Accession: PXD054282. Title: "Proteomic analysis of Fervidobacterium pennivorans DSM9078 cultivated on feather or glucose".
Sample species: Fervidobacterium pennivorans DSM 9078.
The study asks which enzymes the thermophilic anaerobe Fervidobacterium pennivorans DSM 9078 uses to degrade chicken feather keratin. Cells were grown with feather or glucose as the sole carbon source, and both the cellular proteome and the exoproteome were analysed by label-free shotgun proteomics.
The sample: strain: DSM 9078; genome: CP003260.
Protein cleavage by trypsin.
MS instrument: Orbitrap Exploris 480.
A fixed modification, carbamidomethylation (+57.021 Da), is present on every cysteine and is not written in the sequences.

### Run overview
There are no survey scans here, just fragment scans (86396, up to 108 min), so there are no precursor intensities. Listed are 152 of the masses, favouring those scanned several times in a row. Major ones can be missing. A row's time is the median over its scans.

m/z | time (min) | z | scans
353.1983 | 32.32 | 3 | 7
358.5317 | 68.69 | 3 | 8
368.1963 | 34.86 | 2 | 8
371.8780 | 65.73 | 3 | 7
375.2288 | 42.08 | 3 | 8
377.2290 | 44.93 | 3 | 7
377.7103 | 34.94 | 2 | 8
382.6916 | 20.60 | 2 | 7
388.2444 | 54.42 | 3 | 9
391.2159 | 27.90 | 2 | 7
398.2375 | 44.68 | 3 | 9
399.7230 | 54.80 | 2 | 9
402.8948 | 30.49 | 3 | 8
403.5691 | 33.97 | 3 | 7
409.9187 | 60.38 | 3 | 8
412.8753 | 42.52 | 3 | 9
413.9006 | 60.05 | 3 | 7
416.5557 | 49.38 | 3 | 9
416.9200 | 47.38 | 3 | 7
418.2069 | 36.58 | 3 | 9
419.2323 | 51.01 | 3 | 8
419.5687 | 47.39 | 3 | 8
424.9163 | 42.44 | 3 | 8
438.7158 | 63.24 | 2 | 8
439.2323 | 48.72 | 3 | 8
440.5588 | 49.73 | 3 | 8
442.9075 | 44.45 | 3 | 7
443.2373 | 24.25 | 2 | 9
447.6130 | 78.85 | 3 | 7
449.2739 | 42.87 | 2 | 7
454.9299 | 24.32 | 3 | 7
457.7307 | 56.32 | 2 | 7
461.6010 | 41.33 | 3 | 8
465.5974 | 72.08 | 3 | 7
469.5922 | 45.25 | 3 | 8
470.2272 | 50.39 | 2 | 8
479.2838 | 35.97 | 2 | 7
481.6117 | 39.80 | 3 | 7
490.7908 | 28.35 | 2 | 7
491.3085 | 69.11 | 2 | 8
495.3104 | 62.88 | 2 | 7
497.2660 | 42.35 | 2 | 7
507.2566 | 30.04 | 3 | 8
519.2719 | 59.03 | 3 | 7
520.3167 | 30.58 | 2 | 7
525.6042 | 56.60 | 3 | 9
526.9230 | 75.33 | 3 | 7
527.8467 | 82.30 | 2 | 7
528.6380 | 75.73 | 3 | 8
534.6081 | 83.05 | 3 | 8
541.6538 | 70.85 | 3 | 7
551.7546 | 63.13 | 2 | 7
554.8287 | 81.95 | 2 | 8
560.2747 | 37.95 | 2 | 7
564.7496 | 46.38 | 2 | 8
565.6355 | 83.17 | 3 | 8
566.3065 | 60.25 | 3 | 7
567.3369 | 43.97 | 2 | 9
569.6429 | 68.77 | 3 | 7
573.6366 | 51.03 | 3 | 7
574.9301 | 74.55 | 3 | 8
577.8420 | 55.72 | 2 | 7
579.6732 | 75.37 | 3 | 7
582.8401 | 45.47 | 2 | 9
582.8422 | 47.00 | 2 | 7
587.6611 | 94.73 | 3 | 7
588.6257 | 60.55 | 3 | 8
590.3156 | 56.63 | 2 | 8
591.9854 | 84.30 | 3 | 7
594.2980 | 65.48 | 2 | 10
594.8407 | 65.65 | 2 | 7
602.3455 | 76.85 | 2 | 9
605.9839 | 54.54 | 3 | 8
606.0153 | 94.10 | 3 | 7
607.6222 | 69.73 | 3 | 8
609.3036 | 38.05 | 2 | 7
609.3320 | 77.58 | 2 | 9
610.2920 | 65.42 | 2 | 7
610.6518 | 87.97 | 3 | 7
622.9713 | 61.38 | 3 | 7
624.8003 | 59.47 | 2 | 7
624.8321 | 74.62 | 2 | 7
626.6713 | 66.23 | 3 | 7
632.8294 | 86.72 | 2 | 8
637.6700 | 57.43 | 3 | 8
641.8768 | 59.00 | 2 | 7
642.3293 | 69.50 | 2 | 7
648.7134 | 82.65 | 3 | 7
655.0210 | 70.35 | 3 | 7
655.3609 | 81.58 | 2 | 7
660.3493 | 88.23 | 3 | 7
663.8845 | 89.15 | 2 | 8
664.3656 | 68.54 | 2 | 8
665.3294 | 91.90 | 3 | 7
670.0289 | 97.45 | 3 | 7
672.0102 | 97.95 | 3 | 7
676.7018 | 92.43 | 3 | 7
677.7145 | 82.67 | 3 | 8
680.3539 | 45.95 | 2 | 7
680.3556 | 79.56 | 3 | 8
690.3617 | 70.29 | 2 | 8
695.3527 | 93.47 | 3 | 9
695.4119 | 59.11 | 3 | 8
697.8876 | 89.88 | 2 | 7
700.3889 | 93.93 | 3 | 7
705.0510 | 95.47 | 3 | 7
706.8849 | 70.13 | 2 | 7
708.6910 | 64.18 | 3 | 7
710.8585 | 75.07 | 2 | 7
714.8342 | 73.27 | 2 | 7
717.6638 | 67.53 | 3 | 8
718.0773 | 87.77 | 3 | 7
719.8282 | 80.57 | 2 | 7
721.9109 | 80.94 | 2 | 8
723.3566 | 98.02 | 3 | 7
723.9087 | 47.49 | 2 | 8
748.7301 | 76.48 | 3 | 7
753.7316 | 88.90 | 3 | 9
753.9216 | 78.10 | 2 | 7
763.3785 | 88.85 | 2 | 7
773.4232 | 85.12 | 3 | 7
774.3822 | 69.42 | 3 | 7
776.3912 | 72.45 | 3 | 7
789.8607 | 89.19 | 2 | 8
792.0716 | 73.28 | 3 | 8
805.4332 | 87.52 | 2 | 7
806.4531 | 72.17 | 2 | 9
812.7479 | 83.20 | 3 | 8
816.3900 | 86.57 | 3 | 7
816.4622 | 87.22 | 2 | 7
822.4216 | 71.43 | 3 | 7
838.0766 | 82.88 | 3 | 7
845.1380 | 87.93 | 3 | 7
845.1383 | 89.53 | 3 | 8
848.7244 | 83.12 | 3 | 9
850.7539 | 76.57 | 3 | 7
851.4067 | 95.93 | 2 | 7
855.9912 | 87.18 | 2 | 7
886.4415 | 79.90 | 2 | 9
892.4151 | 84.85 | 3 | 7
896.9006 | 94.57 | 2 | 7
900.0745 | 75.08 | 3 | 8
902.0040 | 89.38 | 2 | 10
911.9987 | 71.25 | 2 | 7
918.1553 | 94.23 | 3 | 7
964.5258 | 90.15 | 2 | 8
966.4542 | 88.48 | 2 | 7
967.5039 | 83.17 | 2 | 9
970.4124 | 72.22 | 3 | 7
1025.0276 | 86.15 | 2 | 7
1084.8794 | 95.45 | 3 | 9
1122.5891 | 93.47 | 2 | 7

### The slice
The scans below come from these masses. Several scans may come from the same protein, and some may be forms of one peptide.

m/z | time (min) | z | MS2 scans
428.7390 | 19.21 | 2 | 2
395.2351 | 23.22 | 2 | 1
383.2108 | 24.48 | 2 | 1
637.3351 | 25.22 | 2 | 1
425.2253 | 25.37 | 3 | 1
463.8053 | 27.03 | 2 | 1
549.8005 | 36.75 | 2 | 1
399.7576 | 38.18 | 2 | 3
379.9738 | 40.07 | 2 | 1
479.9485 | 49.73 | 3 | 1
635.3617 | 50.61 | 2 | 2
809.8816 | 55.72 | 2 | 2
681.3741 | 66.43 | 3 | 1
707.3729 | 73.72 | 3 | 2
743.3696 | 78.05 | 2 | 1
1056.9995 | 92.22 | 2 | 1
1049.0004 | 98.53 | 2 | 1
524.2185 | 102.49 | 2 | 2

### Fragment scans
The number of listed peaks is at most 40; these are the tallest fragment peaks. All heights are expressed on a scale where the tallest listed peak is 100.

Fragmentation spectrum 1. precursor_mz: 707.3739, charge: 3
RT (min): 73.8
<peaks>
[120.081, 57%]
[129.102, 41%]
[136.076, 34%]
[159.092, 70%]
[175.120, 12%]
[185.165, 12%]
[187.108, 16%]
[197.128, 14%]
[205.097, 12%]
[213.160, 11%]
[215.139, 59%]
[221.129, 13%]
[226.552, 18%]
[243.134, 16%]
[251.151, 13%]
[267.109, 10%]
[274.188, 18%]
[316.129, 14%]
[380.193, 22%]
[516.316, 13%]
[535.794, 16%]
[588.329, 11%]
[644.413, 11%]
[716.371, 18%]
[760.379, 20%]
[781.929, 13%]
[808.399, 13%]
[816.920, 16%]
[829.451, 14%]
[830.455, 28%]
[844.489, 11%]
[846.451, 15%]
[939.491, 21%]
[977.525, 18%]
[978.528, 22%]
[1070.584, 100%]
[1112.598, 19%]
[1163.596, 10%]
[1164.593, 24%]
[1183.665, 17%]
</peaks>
Candidate: ELWEIEHLPEAEKLEVR [secure]
Peak labels: 159.092: imm(W) | 175.120: y1 | 215.139: a2 | 243.134: b2 | 251.151: internal HL | 267.109: internal EH | 274.188: y2 | 316.129: internal WE | 380.193: internal IEH | 516.316: y4 | 535.794: y9^2+ | 644.413: y5 | 781.929: y13^2+ | 844.489: y7 | 846.451: y14^2+ | 939.491: y15^2+ | 1070.584: y9 | 1183.665: y10

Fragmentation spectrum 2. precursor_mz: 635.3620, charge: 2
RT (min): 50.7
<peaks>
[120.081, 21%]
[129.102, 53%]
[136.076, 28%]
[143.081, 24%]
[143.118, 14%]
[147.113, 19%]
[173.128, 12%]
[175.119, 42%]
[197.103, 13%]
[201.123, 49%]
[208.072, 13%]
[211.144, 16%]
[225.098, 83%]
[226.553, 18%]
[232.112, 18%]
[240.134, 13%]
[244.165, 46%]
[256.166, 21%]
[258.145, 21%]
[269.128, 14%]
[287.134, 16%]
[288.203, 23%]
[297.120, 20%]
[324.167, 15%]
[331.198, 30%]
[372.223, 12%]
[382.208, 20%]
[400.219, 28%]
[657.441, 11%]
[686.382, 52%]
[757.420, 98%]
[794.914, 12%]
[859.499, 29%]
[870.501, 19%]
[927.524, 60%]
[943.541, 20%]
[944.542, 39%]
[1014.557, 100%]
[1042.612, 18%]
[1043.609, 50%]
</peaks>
Candidate: AAISGIAGANLSPK [secure]
Peak labels: 129.102: y1-H2O | 143.081: b2 | 147.113: y1 | 173.128: internal IS-CO | 201.123: internal IS | 240.134: internal ISG-H2O | 244.165: y2 | 256.166: b3 | 258.145: internal ISG | 331.198: y3 | 372.223: a5 | 382.208: b5-H2O | 400.219: b5 | 686.382: y7 | 757.420: y8 | 870.501: y9 | 927.524: y10 | 1014.557: y11

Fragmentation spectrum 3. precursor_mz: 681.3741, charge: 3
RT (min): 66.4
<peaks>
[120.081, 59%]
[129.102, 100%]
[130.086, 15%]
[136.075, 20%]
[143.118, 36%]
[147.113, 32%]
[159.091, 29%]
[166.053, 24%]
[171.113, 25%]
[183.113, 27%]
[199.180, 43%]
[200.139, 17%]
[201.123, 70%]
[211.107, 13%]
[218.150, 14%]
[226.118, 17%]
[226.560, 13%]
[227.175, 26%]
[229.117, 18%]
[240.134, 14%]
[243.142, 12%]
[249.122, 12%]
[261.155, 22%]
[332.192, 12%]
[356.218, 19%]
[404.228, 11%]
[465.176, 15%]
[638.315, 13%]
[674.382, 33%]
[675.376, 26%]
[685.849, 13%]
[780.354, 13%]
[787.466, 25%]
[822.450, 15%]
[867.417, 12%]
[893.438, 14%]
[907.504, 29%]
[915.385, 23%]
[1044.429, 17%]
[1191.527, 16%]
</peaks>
Candidate: EVGINKEDIEKITQLANK [probable]
Peak labels: 129.102: y1-H2O | 130.086: y1-NH3 | 147.113: y1 | 201.123: a2 | 211.107: b2-H2O | 229.117: b2 | 261.155: y2 | 332.192: y3 | 674.382: y6 | 675.376: p-H2O^3+ | 787.466: y7 | 822.450: y14^2+ | 867.417: b8-H2O | 907.504: y16^2+

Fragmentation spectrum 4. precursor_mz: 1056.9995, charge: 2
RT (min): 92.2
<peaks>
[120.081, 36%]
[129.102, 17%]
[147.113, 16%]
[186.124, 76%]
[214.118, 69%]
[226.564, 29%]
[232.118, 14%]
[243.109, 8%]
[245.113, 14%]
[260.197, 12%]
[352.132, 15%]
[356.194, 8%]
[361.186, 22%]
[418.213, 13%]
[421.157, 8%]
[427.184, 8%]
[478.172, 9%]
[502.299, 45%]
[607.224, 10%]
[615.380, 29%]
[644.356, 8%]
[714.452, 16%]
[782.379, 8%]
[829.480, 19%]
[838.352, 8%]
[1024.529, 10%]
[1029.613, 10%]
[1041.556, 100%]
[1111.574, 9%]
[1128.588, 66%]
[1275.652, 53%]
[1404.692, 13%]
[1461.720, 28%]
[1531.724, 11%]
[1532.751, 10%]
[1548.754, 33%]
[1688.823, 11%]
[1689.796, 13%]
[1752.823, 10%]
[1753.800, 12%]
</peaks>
Candidate: NVFGM[+15.9949]SGEFSPDDVINQLK [secure]
Peak labels: 120.081: imm(F) | 129.102: y1-H2O | 147.113: y1 | 186.124: a2 | 214.118: b2 | 243.109: internal NQ | 260.197: y2 | 352.132: internal FGM[+15.9949] | 356.194: internal INQ | 361.186: b3 | 418.213: b4 | 427.184: internal PDDV | 502.299: y4 | 615.380: y5 | 714.452: y6 | 829.480: y7 | 1024.529: y9-NH3 | 1041.556: y9 | 1111.574: y10-NH3 | 1128.588: y10 | 1275.652: y11 | 1404.692: y12 | 1461.720: y13 | 1531.724: y14-NH3 | 1548.754: y14 | 1752.823: y16

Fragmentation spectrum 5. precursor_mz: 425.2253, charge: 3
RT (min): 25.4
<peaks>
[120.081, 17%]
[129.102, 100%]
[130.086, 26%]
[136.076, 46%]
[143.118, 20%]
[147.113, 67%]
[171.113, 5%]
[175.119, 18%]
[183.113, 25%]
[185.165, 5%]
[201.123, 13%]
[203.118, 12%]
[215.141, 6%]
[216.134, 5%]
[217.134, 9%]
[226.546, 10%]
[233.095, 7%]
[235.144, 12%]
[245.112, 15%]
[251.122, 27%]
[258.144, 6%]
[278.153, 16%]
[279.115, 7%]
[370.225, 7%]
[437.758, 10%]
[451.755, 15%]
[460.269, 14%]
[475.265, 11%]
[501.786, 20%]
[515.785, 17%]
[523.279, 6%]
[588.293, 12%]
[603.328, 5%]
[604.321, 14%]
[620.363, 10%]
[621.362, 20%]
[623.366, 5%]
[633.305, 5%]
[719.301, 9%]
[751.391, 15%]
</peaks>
Candidate: EVGINKEDIEK [probable]
Peak labels: 129.102: y1-H2O | 130.086: y1-NH3 | 147.113: y1 | 201.123: a2 | 258.144: a3 | 523.279: y9^2+ | 633.305: y5

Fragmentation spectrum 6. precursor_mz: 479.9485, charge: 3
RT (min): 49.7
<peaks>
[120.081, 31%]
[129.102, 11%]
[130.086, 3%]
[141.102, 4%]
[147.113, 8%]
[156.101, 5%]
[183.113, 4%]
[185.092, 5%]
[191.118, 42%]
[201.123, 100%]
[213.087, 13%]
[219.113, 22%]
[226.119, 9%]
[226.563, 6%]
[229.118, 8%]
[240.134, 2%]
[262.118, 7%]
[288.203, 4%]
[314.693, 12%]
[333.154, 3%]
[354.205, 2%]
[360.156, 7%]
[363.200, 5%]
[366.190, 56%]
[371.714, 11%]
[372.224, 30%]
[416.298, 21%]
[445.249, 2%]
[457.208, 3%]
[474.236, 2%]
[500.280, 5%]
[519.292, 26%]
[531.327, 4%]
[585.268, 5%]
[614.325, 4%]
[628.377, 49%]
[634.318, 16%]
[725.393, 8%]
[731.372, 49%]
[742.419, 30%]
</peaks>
Candidate: unknown

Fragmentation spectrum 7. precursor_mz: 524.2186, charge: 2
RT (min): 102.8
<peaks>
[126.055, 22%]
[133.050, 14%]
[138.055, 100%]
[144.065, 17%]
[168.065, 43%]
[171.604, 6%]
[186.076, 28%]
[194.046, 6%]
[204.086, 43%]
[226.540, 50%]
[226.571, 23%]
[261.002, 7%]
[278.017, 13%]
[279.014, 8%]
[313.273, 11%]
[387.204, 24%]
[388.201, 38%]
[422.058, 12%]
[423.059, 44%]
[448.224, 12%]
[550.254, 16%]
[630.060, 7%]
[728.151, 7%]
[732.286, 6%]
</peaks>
Candidate: none found

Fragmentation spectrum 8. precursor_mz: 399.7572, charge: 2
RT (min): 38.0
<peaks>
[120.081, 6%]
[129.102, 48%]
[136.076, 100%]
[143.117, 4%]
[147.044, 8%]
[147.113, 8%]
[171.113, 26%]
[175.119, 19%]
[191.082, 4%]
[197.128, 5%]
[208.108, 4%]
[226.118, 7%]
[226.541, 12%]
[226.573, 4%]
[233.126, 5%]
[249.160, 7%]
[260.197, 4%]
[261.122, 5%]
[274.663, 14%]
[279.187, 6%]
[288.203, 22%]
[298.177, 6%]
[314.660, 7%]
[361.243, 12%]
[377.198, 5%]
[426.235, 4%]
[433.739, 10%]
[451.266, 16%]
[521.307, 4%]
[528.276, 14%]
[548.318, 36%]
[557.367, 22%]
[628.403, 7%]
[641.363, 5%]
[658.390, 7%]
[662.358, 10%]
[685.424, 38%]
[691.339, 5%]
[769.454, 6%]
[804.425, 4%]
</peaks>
Candidate: IGAPVTLK [secure]
Peak labels: 129.102: y1-H2O | 143.117: a2 | 147.113: y1 | 171.113: b2 | 226.118: internal GAP | 260.197: y2 | 279.187: y5^2+ | 298.177: internal PVT | 361.243: y3 | 521.307: b6-H2O | 557.367: y5 | 628.403: y6 | 685.424: y7

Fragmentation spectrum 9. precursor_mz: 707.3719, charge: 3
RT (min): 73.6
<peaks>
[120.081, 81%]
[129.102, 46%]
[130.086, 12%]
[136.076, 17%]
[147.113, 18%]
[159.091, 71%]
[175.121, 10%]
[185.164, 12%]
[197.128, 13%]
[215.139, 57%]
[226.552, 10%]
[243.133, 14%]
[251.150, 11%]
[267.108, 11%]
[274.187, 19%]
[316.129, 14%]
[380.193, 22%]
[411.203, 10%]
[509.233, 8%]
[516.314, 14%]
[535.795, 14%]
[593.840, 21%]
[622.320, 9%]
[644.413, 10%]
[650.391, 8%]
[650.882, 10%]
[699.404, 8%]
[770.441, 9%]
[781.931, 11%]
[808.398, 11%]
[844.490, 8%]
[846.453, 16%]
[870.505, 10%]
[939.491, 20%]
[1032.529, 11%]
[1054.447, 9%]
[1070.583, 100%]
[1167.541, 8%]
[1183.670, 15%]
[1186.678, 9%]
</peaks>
The same precursor as scan 1 and at about the same time. Recurring here: that scan's y5, y7, y9, y9^2+, y10, y13^2+, y14^2+ and y15^2+.
Candidate: ELWEIEHLPEAEKLEVR [secure]
Peak labels: 159.091: imm(W) | 175.121: y1 | 215.139: a2 | 243.133: b2 | 251.150: internal HL | 267.108: internal EH | 274.187: y2 | 316.129: internal WE | 380.193: internal IEH | 411.203: b3-H2O | 509.233: internal EIEH | 516.314: y4 | 535.795: y9^2+ | 644.413: y5 | 781.931: y13^2+ | 844.490: y7 | 846.453: y14^2+ | 939.491: y15^2+ | 1070.583: y9 | 1183.670: y10

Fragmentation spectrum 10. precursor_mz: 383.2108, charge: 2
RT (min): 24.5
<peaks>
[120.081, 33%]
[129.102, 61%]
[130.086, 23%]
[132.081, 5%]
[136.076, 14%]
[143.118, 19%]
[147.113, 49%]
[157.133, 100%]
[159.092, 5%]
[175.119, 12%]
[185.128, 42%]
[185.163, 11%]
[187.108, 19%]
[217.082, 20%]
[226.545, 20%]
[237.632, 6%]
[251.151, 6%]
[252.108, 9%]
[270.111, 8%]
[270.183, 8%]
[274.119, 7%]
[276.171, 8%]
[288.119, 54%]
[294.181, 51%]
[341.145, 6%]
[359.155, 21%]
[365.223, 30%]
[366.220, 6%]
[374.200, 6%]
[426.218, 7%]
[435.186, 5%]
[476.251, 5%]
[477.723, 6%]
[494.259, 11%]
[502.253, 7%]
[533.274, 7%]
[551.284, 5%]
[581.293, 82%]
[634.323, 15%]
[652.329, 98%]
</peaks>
Candidate: LASEAFK [secure]
Peak labels: 120.081: imm(F) | 129.102: y1-H2O | 130.086: y1-NH3 | 147.113: y1 | 157.133: a2 | 185.128: b2 | 217.082: internal SE | 270.111: internal ASE-H2O | 276.171: y2-H2O | 288.119: internal ASE | 294.181: y2 | 359.155: internal ASEA | 435.186: internal SEAF | 476.251: y4-H2O | 494.259: y4 | 581.293: y5 | 634.323: y6-H2O | 652.329: y6

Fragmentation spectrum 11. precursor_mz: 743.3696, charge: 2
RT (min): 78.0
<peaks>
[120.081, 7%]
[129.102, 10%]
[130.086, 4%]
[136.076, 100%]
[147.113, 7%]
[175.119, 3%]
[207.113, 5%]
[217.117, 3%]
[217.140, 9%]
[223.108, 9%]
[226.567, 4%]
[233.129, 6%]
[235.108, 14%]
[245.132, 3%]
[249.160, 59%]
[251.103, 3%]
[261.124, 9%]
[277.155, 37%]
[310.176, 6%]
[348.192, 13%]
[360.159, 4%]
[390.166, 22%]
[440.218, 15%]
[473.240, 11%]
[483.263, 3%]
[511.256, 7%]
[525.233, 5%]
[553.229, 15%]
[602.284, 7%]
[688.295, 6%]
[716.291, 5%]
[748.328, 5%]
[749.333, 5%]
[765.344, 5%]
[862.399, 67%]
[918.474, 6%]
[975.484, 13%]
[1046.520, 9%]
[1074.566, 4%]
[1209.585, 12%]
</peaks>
Candidate: no reliable match

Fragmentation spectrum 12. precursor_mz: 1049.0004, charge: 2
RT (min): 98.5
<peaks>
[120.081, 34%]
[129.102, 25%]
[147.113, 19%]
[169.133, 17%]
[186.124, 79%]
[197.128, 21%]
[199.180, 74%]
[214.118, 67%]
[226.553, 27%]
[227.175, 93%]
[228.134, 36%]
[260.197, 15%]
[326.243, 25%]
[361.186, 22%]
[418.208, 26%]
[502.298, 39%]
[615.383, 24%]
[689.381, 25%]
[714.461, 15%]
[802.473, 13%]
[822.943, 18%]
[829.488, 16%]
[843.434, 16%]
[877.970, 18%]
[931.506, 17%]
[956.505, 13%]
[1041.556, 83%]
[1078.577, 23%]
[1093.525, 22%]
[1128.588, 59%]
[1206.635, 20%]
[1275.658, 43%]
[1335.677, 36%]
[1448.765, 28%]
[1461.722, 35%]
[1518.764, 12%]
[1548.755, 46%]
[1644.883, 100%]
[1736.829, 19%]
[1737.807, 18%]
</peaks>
Relative to scan 4, this peptide measures about 16.00 Da lighter. The peaks in common include scan 4's y2, y4, y5, y9, y10, y11, y13 and y14. Shifted by that mass: that scan's y16 to 1736.829.
Candidate: NVFGMSGEFSPDDVINQLK [secure]
Peak labels: 120.081: imm(F) | 129.102: y1-H2O | 147.113: y1 | 186.124: a2 | 214.118: b2 | 228.134: internal IN | 260.197: y2 | 361.186: b3 | 418.208: b4 | 502.298: y4 | 615.383: y5 | 1041.556: y9 | 1128.588: y10 | 1275.658: y11 | 1461.722: y13 | 1548.755: y14 | 1736.829: y16

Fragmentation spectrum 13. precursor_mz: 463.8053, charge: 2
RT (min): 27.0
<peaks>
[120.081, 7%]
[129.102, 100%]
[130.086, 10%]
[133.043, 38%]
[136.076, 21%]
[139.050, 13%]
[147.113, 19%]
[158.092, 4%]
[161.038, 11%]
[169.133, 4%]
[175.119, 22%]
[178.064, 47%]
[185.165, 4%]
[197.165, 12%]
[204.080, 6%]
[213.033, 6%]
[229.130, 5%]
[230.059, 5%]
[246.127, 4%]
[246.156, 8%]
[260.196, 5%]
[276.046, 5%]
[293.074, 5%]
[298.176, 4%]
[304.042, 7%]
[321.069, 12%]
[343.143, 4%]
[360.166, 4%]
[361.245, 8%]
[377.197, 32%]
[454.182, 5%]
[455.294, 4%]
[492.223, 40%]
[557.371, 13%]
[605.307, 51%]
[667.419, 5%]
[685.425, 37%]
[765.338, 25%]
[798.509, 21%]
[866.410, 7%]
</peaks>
Against scan 8, this peptide measures about 128.10 Da heavier. Recurring here: scan 8's y1, y2, y3, y5 and y7.
Candidate: KIGAPVTLK [secure]
Peak labels: 129.102: y1-H2O | 130.086: y1-NH3 | 147.113: y1 | 260.196: y2 | 361.245: y3 | 455.294: p-NH3^2+ | 557.371: y5 | 667.419: b7 | 685.425: y7 | 798.509: y8
Likely co-fragmented peptide: CCLDMAR/2 at m/z 463.19, with 175.119: y1 | 246.156: y2 | 321.069: b2 | 377.197: y3 | 492.223: y4 | 605.307: y5 | 765.338: y6

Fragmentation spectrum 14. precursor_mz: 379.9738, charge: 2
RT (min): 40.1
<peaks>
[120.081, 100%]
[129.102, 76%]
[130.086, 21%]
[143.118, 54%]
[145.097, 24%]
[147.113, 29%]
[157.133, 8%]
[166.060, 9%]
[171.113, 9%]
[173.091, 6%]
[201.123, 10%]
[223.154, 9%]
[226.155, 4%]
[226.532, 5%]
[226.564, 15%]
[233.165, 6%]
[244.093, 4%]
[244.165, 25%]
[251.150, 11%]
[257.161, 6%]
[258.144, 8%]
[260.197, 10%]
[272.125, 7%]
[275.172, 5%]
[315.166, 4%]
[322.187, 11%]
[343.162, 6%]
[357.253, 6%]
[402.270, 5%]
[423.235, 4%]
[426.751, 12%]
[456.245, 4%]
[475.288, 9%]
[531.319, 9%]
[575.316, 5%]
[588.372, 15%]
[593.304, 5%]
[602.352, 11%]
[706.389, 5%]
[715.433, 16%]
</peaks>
Candidate: unidentified

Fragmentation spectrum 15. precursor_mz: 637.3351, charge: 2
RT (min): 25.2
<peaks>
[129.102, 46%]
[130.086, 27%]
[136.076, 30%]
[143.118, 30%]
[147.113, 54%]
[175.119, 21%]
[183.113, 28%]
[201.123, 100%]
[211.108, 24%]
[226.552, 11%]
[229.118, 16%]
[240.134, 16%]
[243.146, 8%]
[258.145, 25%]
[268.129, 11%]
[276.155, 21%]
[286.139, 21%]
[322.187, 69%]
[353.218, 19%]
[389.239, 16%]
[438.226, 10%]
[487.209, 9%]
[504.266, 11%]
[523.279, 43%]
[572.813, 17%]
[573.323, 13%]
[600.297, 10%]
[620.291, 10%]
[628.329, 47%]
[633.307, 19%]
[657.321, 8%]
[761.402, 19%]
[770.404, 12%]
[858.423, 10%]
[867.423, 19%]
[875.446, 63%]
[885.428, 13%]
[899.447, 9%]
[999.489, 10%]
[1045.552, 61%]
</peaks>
Same neutral mass as scan 5, at another charge and at about the same time. The peaks in common include scan 5's y1, y5 and y9^2+.
Candidate: EVGINKEDIEK [secure]
Peak labels: 129.102: y1-H2O | 130.086: y1-NH3 | 147.113: y1 | 201.123: a2 | 211.108: b2-H2O | 229.118: b2 | 243.146: internal NK | 258.145: a3 | 268.129: b3-H2O | 276.155: y2 | 286.139: b3 | 389.239: y3 | 438.226: y7^2+ | 504.266: y4 | 523.279: y9^2+ | 572.813: y10^2+ | 628.329: p-H2O^2+ | 633.307: y5 | 761.402: y6 | 770.404: b7 | 858.423: y7-NH3 | 867.423: b8-H2O | 875.446: y7 | 885.428: b8 | 1045.552: y9

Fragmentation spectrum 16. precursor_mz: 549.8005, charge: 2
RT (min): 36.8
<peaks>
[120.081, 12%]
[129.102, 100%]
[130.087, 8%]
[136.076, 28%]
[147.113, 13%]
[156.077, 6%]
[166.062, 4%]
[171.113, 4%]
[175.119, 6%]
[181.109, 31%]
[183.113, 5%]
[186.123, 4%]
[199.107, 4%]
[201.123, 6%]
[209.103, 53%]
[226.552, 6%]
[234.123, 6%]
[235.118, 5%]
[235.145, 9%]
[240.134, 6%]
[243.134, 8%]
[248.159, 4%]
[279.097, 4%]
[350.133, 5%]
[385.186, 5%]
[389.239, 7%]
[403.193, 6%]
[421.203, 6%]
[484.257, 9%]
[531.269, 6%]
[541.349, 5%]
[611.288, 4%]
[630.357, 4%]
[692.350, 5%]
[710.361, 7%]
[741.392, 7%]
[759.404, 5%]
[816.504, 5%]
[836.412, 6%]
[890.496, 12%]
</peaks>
Candidate: HAPFGTVKEL [favoured]
Peak labels: 120.081: imm(F) | 181.109: a2 | 209.103: b2 | 243.134: y2-H2O | 389.239: y3 | 484.257: b9^2+ | 611.288: b6 | 630.357: internal PFGTVK | 692.350: b7-H2O | 710.361: b7 | 890.496: y8

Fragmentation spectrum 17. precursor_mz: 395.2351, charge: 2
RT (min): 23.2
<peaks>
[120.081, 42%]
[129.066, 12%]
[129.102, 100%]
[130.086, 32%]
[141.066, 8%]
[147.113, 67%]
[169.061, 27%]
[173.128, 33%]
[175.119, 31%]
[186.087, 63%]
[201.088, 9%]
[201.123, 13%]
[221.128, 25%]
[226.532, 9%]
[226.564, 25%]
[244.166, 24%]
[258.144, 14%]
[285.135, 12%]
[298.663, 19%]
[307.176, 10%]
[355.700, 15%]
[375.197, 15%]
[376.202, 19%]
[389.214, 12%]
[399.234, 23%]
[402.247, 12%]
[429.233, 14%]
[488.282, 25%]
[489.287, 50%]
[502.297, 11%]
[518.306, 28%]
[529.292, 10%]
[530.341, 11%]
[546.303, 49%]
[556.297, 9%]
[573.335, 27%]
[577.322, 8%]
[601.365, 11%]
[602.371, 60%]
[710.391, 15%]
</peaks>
Candidate: no peptide assigned

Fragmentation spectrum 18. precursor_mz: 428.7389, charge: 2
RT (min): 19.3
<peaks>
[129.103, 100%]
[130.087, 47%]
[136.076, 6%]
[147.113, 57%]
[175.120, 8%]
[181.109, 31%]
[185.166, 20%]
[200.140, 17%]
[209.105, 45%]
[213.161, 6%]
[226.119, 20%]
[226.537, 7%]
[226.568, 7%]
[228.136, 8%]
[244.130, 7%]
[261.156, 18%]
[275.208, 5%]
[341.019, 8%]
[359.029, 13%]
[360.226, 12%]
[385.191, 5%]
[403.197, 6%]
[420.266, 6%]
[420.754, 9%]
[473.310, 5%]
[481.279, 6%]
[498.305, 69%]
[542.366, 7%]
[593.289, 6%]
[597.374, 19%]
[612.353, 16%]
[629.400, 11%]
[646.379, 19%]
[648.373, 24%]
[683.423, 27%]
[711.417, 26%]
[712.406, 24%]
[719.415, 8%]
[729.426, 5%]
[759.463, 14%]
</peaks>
Candidate: HAPFGTVK [probable]
Peak labels: 129.103: y1-H2O | 130.087: y1-NH3 | 147.113: y1 | 181.109: a2 | 209.105: b2 | 403.197: internal PFGT | 593.289: b6-H2O | 648.373: y6 | 719.415: y7
Likely co-fragmented peptide: IRDLGGVK/2 at m/z 429.26, with 360.226: y4 | 473.310: y5 | 498.305: b4 | 711.417: b7

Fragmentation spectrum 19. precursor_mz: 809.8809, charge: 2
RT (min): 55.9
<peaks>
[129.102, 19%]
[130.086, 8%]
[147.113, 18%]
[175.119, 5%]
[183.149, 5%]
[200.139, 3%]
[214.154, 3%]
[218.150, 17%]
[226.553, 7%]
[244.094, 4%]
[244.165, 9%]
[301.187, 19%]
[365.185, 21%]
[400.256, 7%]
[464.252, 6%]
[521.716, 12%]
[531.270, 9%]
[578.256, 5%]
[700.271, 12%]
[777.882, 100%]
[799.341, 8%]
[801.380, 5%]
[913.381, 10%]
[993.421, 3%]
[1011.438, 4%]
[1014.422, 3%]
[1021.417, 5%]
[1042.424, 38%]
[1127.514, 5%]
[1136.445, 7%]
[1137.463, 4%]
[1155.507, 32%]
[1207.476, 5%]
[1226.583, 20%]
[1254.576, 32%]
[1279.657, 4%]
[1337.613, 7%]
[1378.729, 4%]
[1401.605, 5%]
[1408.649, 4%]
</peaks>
Candidate: no confident match

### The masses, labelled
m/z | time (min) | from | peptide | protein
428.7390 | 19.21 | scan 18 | HAPFGTVK | Fe-dependent oxidoreductase, alcohol dehydrogenase (H9UER4)
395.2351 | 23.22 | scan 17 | no label | -
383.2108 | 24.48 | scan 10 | LASEAFK | Membrane protein (H9UCT7)
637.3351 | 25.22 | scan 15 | EVGINKEDIEK | Fe-dependent oxidoreductase, alcohol dehydrogenase (H9UER4)
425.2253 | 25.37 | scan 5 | EVGINKEDIEK | Fe-dependent oxidoreductase, alcohol dehydrogenase (H9UER4)
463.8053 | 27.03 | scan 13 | KIGAPVTLK | Fe-dependent oxidoreductase, alcohol dehydrogenase (H9UER4)
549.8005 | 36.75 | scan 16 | HAPFGTVKEL (uncertain) | Fe-dependent oxidoreductase, alcohol dehydrogenase (H9UER4), if the peptide is right
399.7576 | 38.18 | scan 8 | IGAPVTLK | Fe-dependent oxidoreductase, alcohol dehydrogenase (H9UER4)
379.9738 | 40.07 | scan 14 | no label | -
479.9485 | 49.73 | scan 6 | no label | -
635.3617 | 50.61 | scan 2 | AAISGIAGANLSPK | Membrane protein (H9UCT7)
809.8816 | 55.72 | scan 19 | no label | -
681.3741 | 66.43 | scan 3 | EVGINKEDIEKITQLANK | Fe-dependent oxidoreductase, alcohol dehydrogenase (H9UER4)
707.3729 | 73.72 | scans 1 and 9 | ELWEIEHLPEAEKLEVR | Membrane protein (H9UCT7)
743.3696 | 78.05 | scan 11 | no label | -
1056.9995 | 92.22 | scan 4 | NVFGM[+15.9949]SGEFSPDDVINQLK | Fe-dependent oxidoreductase, alcohol dehydrogenase (H9UER4)
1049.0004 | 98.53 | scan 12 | NVFGMSGEFSPDDVINQLK | Fe-dependent oxidoreductase, alcohol dehydrogenase (H9UER4)
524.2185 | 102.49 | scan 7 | no label | -

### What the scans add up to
- Scans 1, 2, 9 and 10: 3 peptides of Membrane protein (Ferpe_1242, H9UCT7). These scans cover residues 17-23, 69-82 and 121-137 of its 278 residues.
- Scans 3, 4, 5, 8, 12, 13, 15 and 18: 6 peptides of Fe-dependent oxidoreductase, alcohol dehydrogenase (Ferpe_1959, H9UER4). These scans cover residues 312-330 and 335-369 of its 385 residues. Scan 16 may belong here too.